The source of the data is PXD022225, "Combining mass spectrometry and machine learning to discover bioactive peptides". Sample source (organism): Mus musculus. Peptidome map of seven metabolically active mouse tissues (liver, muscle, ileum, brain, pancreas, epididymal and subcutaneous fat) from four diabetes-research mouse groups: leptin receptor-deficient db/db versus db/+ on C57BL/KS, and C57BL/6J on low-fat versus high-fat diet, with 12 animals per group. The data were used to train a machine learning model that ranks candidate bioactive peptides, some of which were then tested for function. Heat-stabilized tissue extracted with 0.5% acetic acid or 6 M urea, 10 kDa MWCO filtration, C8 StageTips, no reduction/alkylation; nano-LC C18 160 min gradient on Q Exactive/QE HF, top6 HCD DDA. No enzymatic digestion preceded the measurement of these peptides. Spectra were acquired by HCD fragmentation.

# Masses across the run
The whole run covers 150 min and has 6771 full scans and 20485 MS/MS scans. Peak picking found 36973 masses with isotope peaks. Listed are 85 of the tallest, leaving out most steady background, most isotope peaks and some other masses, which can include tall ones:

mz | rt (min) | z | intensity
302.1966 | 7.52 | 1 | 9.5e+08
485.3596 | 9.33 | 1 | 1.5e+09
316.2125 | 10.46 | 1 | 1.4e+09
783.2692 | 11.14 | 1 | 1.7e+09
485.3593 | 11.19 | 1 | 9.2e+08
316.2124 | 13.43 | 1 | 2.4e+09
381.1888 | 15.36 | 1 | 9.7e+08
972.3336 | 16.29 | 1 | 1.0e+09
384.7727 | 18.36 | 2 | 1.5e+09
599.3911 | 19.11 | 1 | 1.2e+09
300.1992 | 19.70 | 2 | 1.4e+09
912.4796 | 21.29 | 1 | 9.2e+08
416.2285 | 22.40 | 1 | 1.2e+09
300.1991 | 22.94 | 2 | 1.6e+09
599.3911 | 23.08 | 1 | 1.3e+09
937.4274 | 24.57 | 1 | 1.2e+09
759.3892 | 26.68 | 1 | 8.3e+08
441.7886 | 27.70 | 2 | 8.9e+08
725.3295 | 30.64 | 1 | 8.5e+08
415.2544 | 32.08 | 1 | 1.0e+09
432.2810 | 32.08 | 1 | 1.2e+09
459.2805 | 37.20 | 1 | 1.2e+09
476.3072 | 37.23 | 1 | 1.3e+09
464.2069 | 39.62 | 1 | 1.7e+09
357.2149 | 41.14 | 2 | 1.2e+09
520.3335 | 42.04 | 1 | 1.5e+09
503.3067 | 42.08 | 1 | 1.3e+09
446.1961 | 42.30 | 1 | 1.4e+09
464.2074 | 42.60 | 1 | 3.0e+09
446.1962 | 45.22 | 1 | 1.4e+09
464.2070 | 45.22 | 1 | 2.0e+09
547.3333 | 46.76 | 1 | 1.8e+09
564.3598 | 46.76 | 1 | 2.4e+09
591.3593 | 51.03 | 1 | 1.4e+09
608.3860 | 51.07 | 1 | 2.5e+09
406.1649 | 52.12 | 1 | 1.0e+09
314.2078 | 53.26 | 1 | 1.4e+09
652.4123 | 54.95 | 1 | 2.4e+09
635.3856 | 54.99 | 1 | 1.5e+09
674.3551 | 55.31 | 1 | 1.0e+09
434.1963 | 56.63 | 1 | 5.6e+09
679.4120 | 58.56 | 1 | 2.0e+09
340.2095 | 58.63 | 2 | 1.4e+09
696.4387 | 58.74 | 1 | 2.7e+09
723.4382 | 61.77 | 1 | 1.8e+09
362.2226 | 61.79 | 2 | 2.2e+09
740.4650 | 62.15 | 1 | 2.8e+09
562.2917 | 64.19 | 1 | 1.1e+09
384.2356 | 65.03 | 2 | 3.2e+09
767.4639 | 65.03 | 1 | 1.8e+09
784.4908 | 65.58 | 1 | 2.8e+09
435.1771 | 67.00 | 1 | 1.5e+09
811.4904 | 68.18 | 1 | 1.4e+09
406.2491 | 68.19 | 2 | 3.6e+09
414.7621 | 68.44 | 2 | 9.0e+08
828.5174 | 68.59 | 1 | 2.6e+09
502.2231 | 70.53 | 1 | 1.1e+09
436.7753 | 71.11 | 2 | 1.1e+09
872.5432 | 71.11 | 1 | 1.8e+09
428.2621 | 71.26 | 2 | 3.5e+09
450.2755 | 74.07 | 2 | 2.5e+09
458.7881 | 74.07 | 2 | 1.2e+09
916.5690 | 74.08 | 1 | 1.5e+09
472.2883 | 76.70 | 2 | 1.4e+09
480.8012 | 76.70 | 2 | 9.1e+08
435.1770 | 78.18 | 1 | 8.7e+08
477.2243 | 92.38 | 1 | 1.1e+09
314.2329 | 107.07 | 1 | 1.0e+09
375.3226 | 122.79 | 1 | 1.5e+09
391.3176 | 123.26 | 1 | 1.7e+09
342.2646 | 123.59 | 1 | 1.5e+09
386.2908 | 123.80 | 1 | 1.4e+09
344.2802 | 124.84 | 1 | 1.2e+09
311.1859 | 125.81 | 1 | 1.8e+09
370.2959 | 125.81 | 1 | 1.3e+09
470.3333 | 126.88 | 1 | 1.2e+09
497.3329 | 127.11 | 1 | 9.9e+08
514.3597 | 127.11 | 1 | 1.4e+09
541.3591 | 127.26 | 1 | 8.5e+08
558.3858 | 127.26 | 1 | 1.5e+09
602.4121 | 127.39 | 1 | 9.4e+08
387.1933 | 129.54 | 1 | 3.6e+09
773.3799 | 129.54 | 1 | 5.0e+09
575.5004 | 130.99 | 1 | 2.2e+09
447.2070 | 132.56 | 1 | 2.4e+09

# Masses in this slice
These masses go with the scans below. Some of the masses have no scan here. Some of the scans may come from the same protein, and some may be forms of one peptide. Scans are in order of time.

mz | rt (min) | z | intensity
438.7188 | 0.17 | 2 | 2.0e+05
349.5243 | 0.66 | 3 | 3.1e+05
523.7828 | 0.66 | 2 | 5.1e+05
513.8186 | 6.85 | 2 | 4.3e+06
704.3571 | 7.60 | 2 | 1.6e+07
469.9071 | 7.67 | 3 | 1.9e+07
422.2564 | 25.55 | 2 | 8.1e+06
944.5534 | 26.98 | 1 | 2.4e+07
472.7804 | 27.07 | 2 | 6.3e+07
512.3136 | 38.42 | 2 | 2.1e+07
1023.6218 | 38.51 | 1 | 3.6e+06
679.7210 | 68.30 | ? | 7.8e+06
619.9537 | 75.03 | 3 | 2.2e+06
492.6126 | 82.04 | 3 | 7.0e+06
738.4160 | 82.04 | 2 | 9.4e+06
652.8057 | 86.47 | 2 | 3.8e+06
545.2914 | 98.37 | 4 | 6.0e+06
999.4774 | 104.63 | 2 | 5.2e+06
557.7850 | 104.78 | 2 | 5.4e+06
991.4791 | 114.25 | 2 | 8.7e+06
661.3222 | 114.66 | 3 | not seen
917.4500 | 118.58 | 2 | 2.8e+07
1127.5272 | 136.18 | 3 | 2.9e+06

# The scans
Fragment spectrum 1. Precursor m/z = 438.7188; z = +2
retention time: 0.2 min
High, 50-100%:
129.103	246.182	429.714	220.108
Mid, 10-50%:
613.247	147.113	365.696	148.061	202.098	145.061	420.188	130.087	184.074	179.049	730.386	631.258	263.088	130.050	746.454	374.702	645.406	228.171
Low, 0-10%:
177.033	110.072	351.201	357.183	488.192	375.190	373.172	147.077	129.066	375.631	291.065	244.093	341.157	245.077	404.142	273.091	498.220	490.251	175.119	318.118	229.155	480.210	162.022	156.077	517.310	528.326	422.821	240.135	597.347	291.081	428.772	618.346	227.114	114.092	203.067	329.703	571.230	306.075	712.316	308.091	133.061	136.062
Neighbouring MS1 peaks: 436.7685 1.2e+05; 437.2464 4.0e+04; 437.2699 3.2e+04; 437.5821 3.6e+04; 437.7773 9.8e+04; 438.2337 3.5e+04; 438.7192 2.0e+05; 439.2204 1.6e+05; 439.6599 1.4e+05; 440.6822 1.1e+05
First choice: unassigned

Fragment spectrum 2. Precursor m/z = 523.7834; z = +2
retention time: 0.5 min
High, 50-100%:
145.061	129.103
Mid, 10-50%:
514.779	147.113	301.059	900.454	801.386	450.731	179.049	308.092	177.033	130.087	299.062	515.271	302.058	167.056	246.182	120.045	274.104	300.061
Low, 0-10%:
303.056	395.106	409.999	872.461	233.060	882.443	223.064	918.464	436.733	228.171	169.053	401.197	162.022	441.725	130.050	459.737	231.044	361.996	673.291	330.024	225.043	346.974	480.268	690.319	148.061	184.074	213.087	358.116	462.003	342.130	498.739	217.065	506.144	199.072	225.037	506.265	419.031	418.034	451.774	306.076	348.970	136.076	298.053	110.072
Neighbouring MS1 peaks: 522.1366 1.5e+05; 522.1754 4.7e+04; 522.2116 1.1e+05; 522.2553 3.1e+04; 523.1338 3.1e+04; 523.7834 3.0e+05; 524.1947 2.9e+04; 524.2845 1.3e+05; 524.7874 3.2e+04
First choice: SGNEREKVK
Conf.: very strong, 99%
Peaks accounted for: b2 145.061; y1-H2O 129.103; p-H2O(2+) 514.779; y1 147.113; b8 900.454; b7 801.386; b8(2+) 450.731; y1-NH3 130.087; p-NH3(2+) 515.271; y2 246.182; a8 872.461; b8-H2O 882.443; y2-H2O 228.171; b7(2+) 401.197; b8-H2O(2+) 441.725; b6 673.291; y8(2+) 480.268

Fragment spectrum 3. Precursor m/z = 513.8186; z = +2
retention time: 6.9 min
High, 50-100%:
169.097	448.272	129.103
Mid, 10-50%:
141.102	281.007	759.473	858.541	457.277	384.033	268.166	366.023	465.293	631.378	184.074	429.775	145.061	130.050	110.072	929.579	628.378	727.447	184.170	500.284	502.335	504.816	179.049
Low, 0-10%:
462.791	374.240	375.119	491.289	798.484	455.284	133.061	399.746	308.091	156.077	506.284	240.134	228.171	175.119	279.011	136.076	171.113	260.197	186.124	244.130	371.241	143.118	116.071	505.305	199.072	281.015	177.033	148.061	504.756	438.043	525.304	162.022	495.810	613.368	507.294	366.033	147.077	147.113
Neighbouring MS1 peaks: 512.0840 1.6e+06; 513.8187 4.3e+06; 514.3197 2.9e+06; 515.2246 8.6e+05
First choice: PAVKEKGGKL
Conf.: very strong, 99%
Peaks accounted for: b2 169.097; b9(2+) 448.272; a2 141.102; y7 759.473; y8 858.541; b3 268.166; y9(2+) 465.293; y6 631.378; y8(2+) 429.775; y9 929.579; y5 502.335; p-H2O(2+) 504.816; y4 374.240; internal-VK 228.171; internal-AV 171.113; y2 260.197; internal-KG 186.124; internal-KGGK 371.241; internal-AV-CO 143.118; p-NH3(2+) 505.305; b5 525.304; y6-H2O 613.368; b5-H2O 507.294

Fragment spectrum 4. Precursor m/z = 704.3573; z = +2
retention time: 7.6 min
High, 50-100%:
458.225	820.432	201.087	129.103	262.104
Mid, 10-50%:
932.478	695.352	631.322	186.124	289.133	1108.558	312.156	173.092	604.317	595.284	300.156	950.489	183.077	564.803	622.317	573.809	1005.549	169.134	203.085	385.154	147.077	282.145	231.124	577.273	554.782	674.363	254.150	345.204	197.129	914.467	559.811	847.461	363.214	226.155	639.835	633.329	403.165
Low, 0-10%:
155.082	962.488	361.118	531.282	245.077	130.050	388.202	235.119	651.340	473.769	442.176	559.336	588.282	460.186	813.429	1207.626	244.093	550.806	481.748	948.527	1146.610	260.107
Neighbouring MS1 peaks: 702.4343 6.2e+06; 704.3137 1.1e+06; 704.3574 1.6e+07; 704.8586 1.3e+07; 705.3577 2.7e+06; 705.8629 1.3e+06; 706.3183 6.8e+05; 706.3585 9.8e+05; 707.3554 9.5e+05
First choice: EAVCGKPKHPVDQ
Conf.: very strong, 99%
Peaks accounted for: y4 458.225; y7 820.432; b2 201.087; y2 262.104; b9-H2O 932.478; p-H2O(2+) 695.352; b12(2+) 631.322; internal-GK 186.124; internal-CGK 289.133; y10 1108.558; internal-PVD 312.156; a2 173.092; y11(2+) 604.317; y5 595.284; b3 300.156; b9 950.489; b2-H2O 183.077; b11-H2O(2+) 564.803; b12-H2O(2+) 622.317; b11(2+) 573.809; y9 1005.549; internal-PV-CO 169.134; internal-VC 203.085; b4-H2O 385.154; y1 147.077; b3-H2O 282.145; y5-H2O 577.273; y10(2+) 554.782; internal-PKHPVD 674.363; internal-PV 197.129; internal-PKH 363.214; internal-KP 226.155; y12(2+) 639.835; b4 403.165; y2-NH3 245.077; y1-NH3 130.050; internal-VCGK 388.202; internal-HP 235.119; b5-H2O 442.176; internal-PKHPV 559.336; b6 588.282; b5 460.186; b8 813.429; y11 1207.626; y2-H2O 244.093; y8 948.527; b11 1146.610; internal-VCG 260.107

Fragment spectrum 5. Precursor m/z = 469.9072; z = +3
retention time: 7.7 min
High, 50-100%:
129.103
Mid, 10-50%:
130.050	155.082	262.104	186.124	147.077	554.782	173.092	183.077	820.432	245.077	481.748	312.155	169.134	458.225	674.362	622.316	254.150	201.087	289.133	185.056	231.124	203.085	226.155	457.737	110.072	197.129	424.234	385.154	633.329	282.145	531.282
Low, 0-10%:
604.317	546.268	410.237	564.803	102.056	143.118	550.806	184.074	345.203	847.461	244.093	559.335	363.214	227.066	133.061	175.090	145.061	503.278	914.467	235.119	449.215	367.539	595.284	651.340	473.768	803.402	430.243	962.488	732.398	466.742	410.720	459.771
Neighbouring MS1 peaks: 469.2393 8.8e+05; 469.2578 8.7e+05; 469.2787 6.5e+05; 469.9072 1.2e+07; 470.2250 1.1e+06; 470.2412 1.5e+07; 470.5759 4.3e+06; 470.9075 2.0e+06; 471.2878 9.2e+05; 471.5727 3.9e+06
The same neutral mass as scan 4, at another charge and at about the same time. Recurring here: scan 4's b2, y1, y2, y4, y5, y7, y10(2+) and y11(2+).
First choice: EAVCGKPKHPVDQ
Conf.: very strong, 99%
Peaks accounted for: y1-NH3 130.050; y2 262.104; internal-GK 186.124; y1 147.077; y10(2+) 554.782; a2 173.092; b2-H2O 183.077; y7 820.432; y2-NH3 245.077; internal-PVD 312.155; internal-PV-CO 169.134; y4 458.225; internal-PKHPVD 674.362; b12-H2O(2+) 622.316; b2 201.087; internal-CGK 289.133; internal-VC 203.085; internal-KP 226.155; imm H 110.072; internal-PV 197.129; b4-H2O 385.154; b3-H2O 282.145; y11(2+) 604.317; y10-NH3(2+) 546.268; b11-H2O(2+) 564.803; a1 102.056; y2-H2O 244.093; internal-PKHPV 559.335; internal-PKH 363.214; internal-VC-CO 175.090; y9(2+) 503.278; internal-HP 235.119; internal-HPVD 449.215; y5 595.284; y7-NH3 803.402; b9-H2O(2+) 466.742; y7(2+) 410.720

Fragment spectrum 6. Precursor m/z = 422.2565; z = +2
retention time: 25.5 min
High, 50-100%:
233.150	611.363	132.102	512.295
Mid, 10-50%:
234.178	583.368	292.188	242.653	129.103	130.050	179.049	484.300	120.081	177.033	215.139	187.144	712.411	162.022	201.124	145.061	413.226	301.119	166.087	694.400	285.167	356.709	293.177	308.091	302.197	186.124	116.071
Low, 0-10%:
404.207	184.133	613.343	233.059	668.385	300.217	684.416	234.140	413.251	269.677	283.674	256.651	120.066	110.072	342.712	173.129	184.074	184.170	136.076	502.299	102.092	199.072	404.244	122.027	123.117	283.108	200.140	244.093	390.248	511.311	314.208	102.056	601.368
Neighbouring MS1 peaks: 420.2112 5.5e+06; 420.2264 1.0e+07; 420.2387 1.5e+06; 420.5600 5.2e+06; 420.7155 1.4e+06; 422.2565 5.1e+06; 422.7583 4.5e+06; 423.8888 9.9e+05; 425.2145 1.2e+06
First choice: GARQVVTL
Conf.: strong, 90%
Peaks accounted for: y2 233.150; b6 611.363; y1 132.102; b5 512.295; a6 583.368; a5 484.300; y2-H2O 215.139; b7 712.411; b4 413.226; b7-H2O 694.400; b3 285.167; b7(2+) 356.709; a7 684.416; p-H2O(2+) 413.251; b5(2+) 256.651; y3-H2O 314.208

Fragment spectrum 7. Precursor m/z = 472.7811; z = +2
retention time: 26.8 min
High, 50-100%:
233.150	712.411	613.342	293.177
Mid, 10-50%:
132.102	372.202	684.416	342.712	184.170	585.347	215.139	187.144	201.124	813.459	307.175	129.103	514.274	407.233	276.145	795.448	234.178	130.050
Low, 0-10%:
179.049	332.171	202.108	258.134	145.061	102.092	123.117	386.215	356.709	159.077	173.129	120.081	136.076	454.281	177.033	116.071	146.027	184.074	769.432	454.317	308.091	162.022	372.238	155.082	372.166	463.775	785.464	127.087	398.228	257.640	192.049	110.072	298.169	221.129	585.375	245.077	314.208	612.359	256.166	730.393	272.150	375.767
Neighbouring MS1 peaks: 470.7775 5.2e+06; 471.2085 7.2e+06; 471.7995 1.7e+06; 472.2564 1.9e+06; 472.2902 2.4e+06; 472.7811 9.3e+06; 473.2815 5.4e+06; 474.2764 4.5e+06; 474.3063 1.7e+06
Compared with scan 6, the neutral mass is about 101.05 Da heavier. Shared peaks include scan 6's y1 and y2. Shifted by that mass, divided by the ion's charge: scan 6's b3 to 386.215 (b4 here), b4 to 514.274 (b5 here), b5 to 613.342 (b6 here), b5(2+) to 307.175 (b6(2+) here), b6 to 712.411 (b7 here).
First choice: TGARQVVTL
Conf.: very strong, 99%
Peaks accounted for: y2 233.150; b7 712.411; b6 613.342; y1 132.102; a7 684.416; a6 585.347; y2-H2O 215.139; internal-VT 201.124; b8 813.459; b6(2+) 307.175; b5 514.274; b8(2+) 407.233; b8-H2O 795.448; b4 386.215; b7(2+) 356.709; b2 159.077; internal-VT-CO 173.129; p-H2O(2+) 463.775; a8 785.464; b8-H2O(2+) 398.228; b5(2+) 257.640; b6-H2O(2+) 298.169; y3-H2O 314.208

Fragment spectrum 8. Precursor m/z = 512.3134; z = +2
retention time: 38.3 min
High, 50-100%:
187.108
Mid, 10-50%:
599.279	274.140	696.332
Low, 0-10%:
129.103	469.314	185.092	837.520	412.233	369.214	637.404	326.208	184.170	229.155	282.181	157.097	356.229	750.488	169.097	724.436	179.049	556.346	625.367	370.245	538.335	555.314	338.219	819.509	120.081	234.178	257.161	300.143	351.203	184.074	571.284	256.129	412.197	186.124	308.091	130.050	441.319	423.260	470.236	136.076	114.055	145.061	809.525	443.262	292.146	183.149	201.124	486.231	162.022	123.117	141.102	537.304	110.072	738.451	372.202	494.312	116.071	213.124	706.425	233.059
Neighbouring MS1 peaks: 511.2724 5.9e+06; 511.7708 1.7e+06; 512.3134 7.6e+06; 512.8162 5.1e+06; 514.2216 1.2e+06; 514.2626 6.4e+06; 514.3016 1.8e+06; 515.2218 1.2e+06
First choice: AGKVLPALSPA
Conf.: very strong, 99%
Peaks accounted for: y2 187.108; y3 274.140; b5 469.314; internal-SP 185.092; b9 837.520; y4-H2O 369.214; b7 637.404; internal-LPA 282.181; internal-SP-CO 157.097; b4 356.229; b8 750.488; y2-H2O 169.097; y6 555.314; b4-H2O 338.219; b9-H2O 819.509; b3 257.161; y3-H2O 256.129; internal-GK 186.124; a5 441.319; a9 809.525; internal-LS 201.124; y6-H2O 537.304

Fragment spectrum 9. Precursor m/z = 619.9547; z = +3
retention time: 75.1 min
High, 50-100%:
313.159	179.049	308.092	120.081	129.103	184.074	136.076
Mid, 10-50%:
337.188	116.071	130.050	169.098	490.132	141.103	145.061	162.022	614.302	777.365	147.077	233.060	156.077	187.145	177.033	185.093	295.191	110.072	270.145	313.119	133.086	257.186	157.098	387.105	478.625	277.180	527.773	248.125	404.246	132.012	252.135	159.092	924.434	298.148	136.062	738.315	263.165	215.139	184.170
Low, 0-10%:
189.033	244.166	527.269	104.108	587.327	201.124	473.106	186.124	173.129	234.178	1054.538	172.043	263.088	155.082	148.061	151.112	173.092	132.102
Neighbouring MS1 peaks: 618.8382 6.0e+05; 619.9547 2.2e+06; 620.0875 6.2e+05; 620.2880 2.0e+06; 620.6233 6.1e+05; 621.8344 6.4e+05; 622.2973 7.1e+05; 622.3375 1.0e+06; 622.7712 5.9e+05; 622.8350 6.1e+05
First choice: PATIGDYTDFYSSRQH
Conf.: very strong, 99%
Peaks accounted for: imm F 120.081; imm Y 136.076; b2 169.098; a2 141.103; y5 614.302; y6 777.365; y1 156.077; imm H 110.072; b3 270.145; b3-H2O 252.135; y7 924.434; y12(2+) 738.315; y4 527.269

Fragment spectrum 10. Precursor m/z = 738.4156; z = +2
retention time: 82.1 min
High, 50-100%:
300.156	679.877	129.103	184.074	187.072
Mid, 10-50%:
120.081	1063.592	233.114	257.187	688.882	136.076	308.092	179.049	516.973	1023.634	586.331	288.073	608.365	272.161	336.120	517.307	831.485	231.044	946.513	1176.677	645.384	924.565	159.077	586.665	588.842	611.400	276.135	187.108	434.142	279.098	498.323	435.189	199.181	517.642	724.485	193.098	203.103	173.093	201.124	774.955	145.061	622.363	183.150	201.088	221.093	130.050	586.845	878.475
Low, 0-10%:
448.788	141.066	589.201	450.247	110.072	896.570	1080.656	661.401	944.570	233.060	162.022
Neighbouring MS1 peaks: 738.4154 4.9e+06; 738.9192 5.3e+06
First choice: GEIIGKRGIVGYDV
Conf.: very strong, 99%
Peaks accounted for: b3 300.156; b13(2+) 679.877; b2 187.072; y10 1063.592; y2 233.114; imm Y 136.076; b10 1023.634; a3 272.161; internal-GYD 336.120; y11 1176.677; y12(2+) 645.384; b9 924.565; a2 159.077; y11(2+) 588.842; y4-H2O 435.189; b12(2+) 622.363; y8 878.475; a9 896.570; b11 1080.656

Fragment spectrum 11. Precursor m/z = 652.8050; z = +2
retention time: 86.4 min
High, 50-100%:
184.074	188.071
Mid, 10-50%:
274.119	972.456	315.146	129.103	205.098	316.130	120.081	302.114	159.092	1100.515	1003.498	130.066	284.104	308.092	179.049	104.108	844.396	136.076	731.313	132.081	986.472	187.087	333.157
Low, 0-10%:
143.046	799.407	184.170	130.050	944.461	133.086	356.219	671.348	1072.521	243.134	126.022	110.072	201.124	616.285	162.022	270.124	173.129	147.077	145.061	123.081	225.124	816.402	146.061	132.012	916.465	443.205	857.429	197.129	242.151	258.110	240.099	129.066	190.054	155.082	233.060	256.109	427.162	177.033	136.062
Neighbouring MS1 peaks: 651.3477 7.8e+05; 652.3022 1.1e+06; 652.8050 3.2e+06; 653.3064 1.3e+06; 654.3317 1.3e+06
First choice: DWSARDIQQW
Conf.: very strong, 99%
Peaks accounted for: a2 274.119; b8 972.456; y2-H2O 315.146; y1 205.098; y2-NH3 316.130; b2 302.114; imm W 159.092; b9 1100.515; y8 1003.498; b2-H2O 284.104; b7 844.396; b6 731.313; y8-NH3 986.472; y1-H2O 187.087; y2 333.157; a8 944.461; a9 1072.521; b5 616.285; a7 816.402; y7 916.465; y3-H2O 443.205

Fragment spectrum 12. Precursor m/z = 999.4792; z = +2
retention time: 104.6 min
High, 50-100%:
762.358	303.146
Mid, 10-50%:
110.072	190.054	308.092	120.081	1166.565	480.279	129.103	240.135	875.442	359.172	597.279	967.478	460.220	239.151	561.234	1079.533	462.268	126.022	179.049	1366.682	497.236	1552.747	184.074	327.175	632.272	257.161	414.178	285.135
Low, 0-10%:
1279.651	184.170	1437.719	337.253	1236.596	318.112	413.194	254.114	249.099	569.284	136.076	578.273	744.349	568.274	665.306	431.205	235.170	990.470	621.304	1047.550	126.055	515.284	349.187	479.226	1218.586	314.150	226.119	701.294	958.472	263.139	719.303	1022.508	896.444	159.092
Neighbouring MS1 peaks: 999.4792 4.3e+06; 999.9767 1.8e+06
First choice: [+42.0106]-M[+15.9949]QKDASLSGFLPSFQHF
Conf.: very strong, 99%
Peaks accounted for: y6 762.358; y2 303.146; imm H 110.072; b1 190.054; imm F 120.081; y10 1166.565; y7 875.442; internal-PSFQH 597.279; p-CH4SO(2+) 967.478; internal-PSFQ 460.220; b4 561.234; y9 1079.533; y12 1366.682; b4-CH4SO 497.236; y14 1552.747; b5 632.272; internal-QK 257.161; y3-NH3 414.178; y2-H2O 285.135; y11 1279.651; y13 1437.719; b11 1236.596; b2 318.112; y3-H2O 413.194; b2-CH4SO 254.114; y4 578.273; y6-H2O 744.349; b5-CH4SO 568.274; y5 665.306; y3 431.205; p-H2O(2+) 990.470; b11-H2O 1218.586; b6-H2O 701.294; b6 719.303; y8 1022.508; y16-NH3(2+) 896.444

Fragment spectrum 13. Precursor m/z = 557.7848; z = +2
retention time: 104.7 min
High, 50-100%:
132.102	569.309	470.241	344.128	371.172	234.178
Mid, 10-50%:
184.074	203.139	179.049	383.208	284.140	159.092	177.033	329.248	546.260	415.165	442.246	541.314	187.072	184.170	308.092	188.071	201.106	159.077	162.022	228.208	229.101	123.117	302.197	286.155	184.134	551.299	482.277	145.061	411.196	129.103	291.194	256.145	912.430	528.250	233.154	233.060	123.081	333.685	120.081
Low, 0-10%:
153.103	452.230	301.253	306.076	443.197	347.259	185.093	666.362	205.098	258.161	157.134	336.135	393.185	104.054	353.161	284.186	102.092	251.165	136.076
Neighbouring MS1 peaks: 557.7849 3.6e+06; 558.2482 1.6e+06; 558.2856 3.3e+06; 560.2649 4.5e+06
First choice: SPWVVPMDAL
Conf.: very strong, 99%
Peaks accounted for: y1 132.102; b5 569.309; b4 470.241; internal-PMD 344.128; b3 371.172; y2 203.139; internal-PWV 383.208; imm W 159.092; y5 546.260; internal-PMDA 415.165; a4 442.246; a5 541.314; b5-H2O 551.299; internal-PWVV 482.277; b8 912.430; y5-H2O 528.250; b4-H2O 452.230; internal-VPMD 443.197; b2 185.093; b6 666.362; imm M 104.054; b3-H2O 353.161

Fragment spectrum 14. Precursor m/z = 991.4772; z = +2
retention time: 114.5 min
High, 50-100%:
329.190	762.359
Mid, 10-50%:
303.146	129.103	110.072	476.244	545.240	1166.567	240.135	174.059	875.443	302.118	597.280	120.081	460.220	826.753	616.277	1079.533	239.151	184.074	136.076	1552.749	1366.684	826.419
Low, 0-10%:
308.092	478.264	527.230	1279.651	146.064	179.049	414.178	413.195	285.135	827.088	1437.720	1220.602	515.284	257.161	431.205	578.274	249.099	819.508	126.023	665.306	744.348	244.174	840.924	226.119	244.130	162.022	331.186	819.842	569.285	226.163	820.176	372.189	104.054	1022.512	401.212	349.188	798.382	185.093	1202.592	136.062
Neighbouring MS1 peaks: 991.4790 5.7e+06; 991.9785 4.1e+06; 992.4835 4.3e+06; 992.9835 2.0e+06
Relative to scan 12, this peptide measures about 16.00 Da lighter. Recurring here: scan 12's y7, y8, y9, y10, y11, y12, y13 and y14. Shifted by that mass: scan 12's b4 to 545.240, b5 to 616.277, b11 to 1220.602.
First choice: [+42.0106]-MQKDASLSGFLPSFQHF
Conf.: very strong, 99%
Peaks accounted for: y6 762.359; y2 303.146; imm H 110.072; b4 545.240; y10 1166.567; b1 174.059; y7 875.443; b2 302.118; internal-PSFQH 597.280; imm F 120.081; internal-PSFQ 460.220; b5 616.277; y9 1079.533; y14 1552.749; y12 1366.684; b4-H2O 527.230; y11 1279.651; a1 146.064; y3-NH3 414.178; y3-H2O 413.195; y2-H2O 285.135; y13 1437.720; b11 1220.602; internal-QK 257.161; y3 431.205; y4 578.274; y5 665.306; y6-H2O 744.348; y15(2+) 840.924; internal-KD 244.130; internal-QKD 372.189; imm M 104.054; y8 1022.512; b7-H2O 798.382; internal-PS 185.093; b11-H2O 1202.592

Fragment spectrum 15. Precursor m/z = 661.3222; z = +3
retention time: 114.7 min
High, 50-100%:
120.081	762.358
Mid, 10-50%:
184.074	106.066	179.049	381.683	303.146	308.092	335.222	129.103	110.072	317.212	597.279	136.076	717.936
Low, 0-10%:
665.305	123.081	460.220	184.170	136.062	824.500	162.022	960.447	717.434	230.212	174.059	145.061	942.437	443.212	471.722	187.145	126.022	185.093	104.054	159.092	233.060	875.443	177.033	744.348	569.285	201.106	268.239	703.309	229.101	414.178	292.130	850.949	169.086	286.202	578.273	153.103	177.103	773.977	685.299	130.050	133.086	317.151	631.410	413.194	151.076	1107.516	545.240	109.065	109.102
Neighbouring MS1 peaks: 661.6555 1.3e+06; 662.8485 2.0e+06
Same neutral mass as scan 14, in a different charge state and at about the same time. Recurring here: scan 14's b1, b4, y2, y4, y5, y6 and y7.
First choice: [+42.0106]-MQKDASLSGFLPSFQHF
Conf.: very strong, 99%
Peaks accounted for: imm F 120.081; y6 762.358; y6(2+) 381.683; y2 303.146; imm H 110.072; internal-PSFQH 597.279; y5 665.305; internal-PSFQ 460.220; b9 960.447; b1 174.059; internal-SG 145.061; b9-H2O 942.437; b8-H2O(2+) 443.212; b9-H2O(2+) 471.722; internal-PS 185.093; imm M 104.054; y7 875.443; y6-H2O 744.348; b6 703.309; y3-NH3 414.178; internal-SGF 292.130; y4 578.273; b6-H2O 685.299; y3-H2O 413.194; b10 1107.516; b4 545.240

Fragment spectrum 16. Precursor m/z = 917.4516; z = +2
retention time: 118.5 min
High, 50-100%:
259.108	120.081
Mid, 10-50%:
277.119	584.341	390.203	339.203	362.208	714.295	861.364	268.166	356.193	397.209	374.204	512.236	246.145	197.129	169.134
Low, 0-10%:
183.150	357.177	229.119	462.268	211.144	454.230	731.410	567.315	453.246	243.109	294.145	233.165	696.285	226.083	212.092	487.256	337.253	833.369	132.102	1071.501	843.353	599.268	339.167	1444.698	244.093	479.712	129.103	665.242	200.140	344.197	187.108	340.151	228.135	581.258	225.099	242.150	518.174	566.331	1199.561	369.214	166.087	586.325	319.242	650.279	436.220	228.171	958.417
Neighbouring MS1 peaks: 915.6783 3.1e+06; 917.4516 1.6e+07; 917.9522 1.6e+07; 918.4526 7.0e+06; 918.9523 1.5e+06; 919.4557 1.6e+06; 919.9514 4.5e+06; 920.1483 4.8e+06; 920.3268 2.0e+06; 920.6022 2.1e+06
First choice: [+42.0106]-SFIPVAEDSDFPIQNL
Conf.: very strong, 99%
Peaks accounted for: b2-H2O 259.108; imm F 120.081; b2 277.119; y5 584.341; b3 390.203; internal-PIQ 339.203; a3 362.208; internal-PVA 268.166; y3-H2O 356.193; internal-PVAE 397.209; y3 374.204; internal-PVAED 512.236; y2 246.145; internal-PV 197.129; internal-PV-CO 169.134; internal-IP-CO 183.150; y3-NH3 357.177; y2-NH3 229.119; internal-IP 211.144; y6 731.410; y5-NH3 567.315; internal-PIQN 453.246; internal-QN 243.109; b4 487.256; y1 132.102; internal-PVAEDS 599.268; y13 1444.698; y2-H2O 228.135; internal-IQ 242.150; b5 586.325

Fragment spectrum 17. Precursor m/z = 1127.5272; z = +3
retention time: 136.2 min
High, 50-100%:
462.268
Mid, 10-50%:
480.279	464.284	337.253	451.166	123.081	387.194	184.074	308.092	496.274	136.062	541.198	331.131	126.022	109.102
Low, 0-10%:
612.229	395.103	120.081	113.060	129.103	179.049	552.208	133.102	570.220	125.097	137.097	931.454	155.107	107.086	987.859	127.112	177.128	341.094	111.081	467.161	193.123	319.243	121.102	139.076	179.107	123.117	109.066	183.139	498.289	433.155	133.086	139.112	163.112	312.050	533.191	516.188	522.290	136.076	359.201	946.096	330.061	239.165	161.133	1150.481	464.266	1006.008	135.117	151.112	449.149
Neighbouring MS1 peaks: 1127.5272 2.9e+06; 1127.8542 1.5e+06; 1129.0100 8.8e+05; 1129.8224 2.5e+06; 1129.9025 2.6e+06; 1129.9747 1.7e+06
First choice: unidentified

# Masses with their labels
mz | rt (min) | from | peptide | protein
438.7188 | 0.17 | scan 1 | unknown | -
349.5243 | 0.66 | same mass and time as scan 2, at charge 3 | SGNEREKVK | Scd1
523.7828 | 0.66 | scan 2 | SGNEREKVK | Scd1
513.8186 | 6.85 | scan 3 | PAVKEKGGKL | Scd1 (or a close relative)
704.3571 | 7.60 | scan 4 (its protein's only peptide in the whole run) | EAVCGKPKHPVDQ | Hp (rests on one peptide)
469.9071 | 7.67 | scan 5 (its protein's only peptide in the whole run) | EAVCGKPKHPVDQ | Hp (rests on one peptide)
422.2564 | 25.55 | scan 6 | GARQVVTL | Acaa1a (or a close relative)
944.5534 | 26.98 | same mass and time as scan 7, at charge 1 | TGARQVVTL | Acaa1a (or a close relative)
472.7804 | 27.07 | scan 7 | TGARQVVTL | Acaa1a (or a close relative)
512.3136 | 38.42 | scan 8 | AGKVLPALSPA | Fah
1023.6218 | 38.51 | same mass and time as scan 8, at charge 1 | AGKVLPALSPA | Fah
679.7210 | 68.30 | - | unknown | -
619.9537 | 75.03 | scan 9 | PATIGDYTDFYSSRQH | Fah
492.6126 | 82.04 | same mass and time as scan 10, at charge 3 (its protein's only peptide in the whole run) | GEIIGKRGIVGYDV | Atp5mg (rests on one peptide)
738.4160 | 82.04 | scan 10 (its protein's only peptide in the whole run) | GEIIGKRGIVGYDV | Atp5mg (rests on one peptide)
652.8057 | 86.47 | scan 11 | DWSARDIQQW | Fah
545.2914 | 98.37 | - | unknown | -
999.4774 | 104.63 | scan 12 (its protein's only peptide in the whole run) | [+42.0106]-M[+15.9949]QKDASLSGFLPSFQHF | Cth (rests on one peptide)
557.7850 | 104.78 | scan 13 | SPWVVPMDAL | Fah
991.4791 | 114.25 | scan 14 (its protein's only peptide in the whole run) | [+42.0106]-MQKDASLSGFLPSFQHF | Cth (rests on one peptide)
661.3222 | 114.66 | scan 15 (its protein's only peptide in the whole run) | [+42.0106]-MQKDASLSGFLPSFQHF | Cth (rests on one peptide)
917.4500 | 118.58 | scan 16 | [+42.0106]-SFIPVAEDSDFPIQNL | Fah
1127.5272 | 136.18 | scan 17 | unknown | -

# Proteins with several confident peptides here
- Scans 2 and 3: 2 peptides of Acyl-CoA desaturase 1 (Scd1, P13516). These scans cover residues 24-32 and 187-196 of its 355 residues. 1 of the peptides could also come from a close relative.
- Scans 6 and 7: 2 peptides of 3-ketoacyl-CoA thiolase A, peroxisomal (Acaa1a, Q921H8). These scans cover residues 382-390 of its 424 residues. Each could also come from a close relative.
- Scans 8, 9, 11, 13 and 16: 5 peptides of Fumarylacetoacetase (Fah, P35505). These scans cover residues 2-17, 118-133, 233-242, 260-269 and 409-419 of its 419 residues.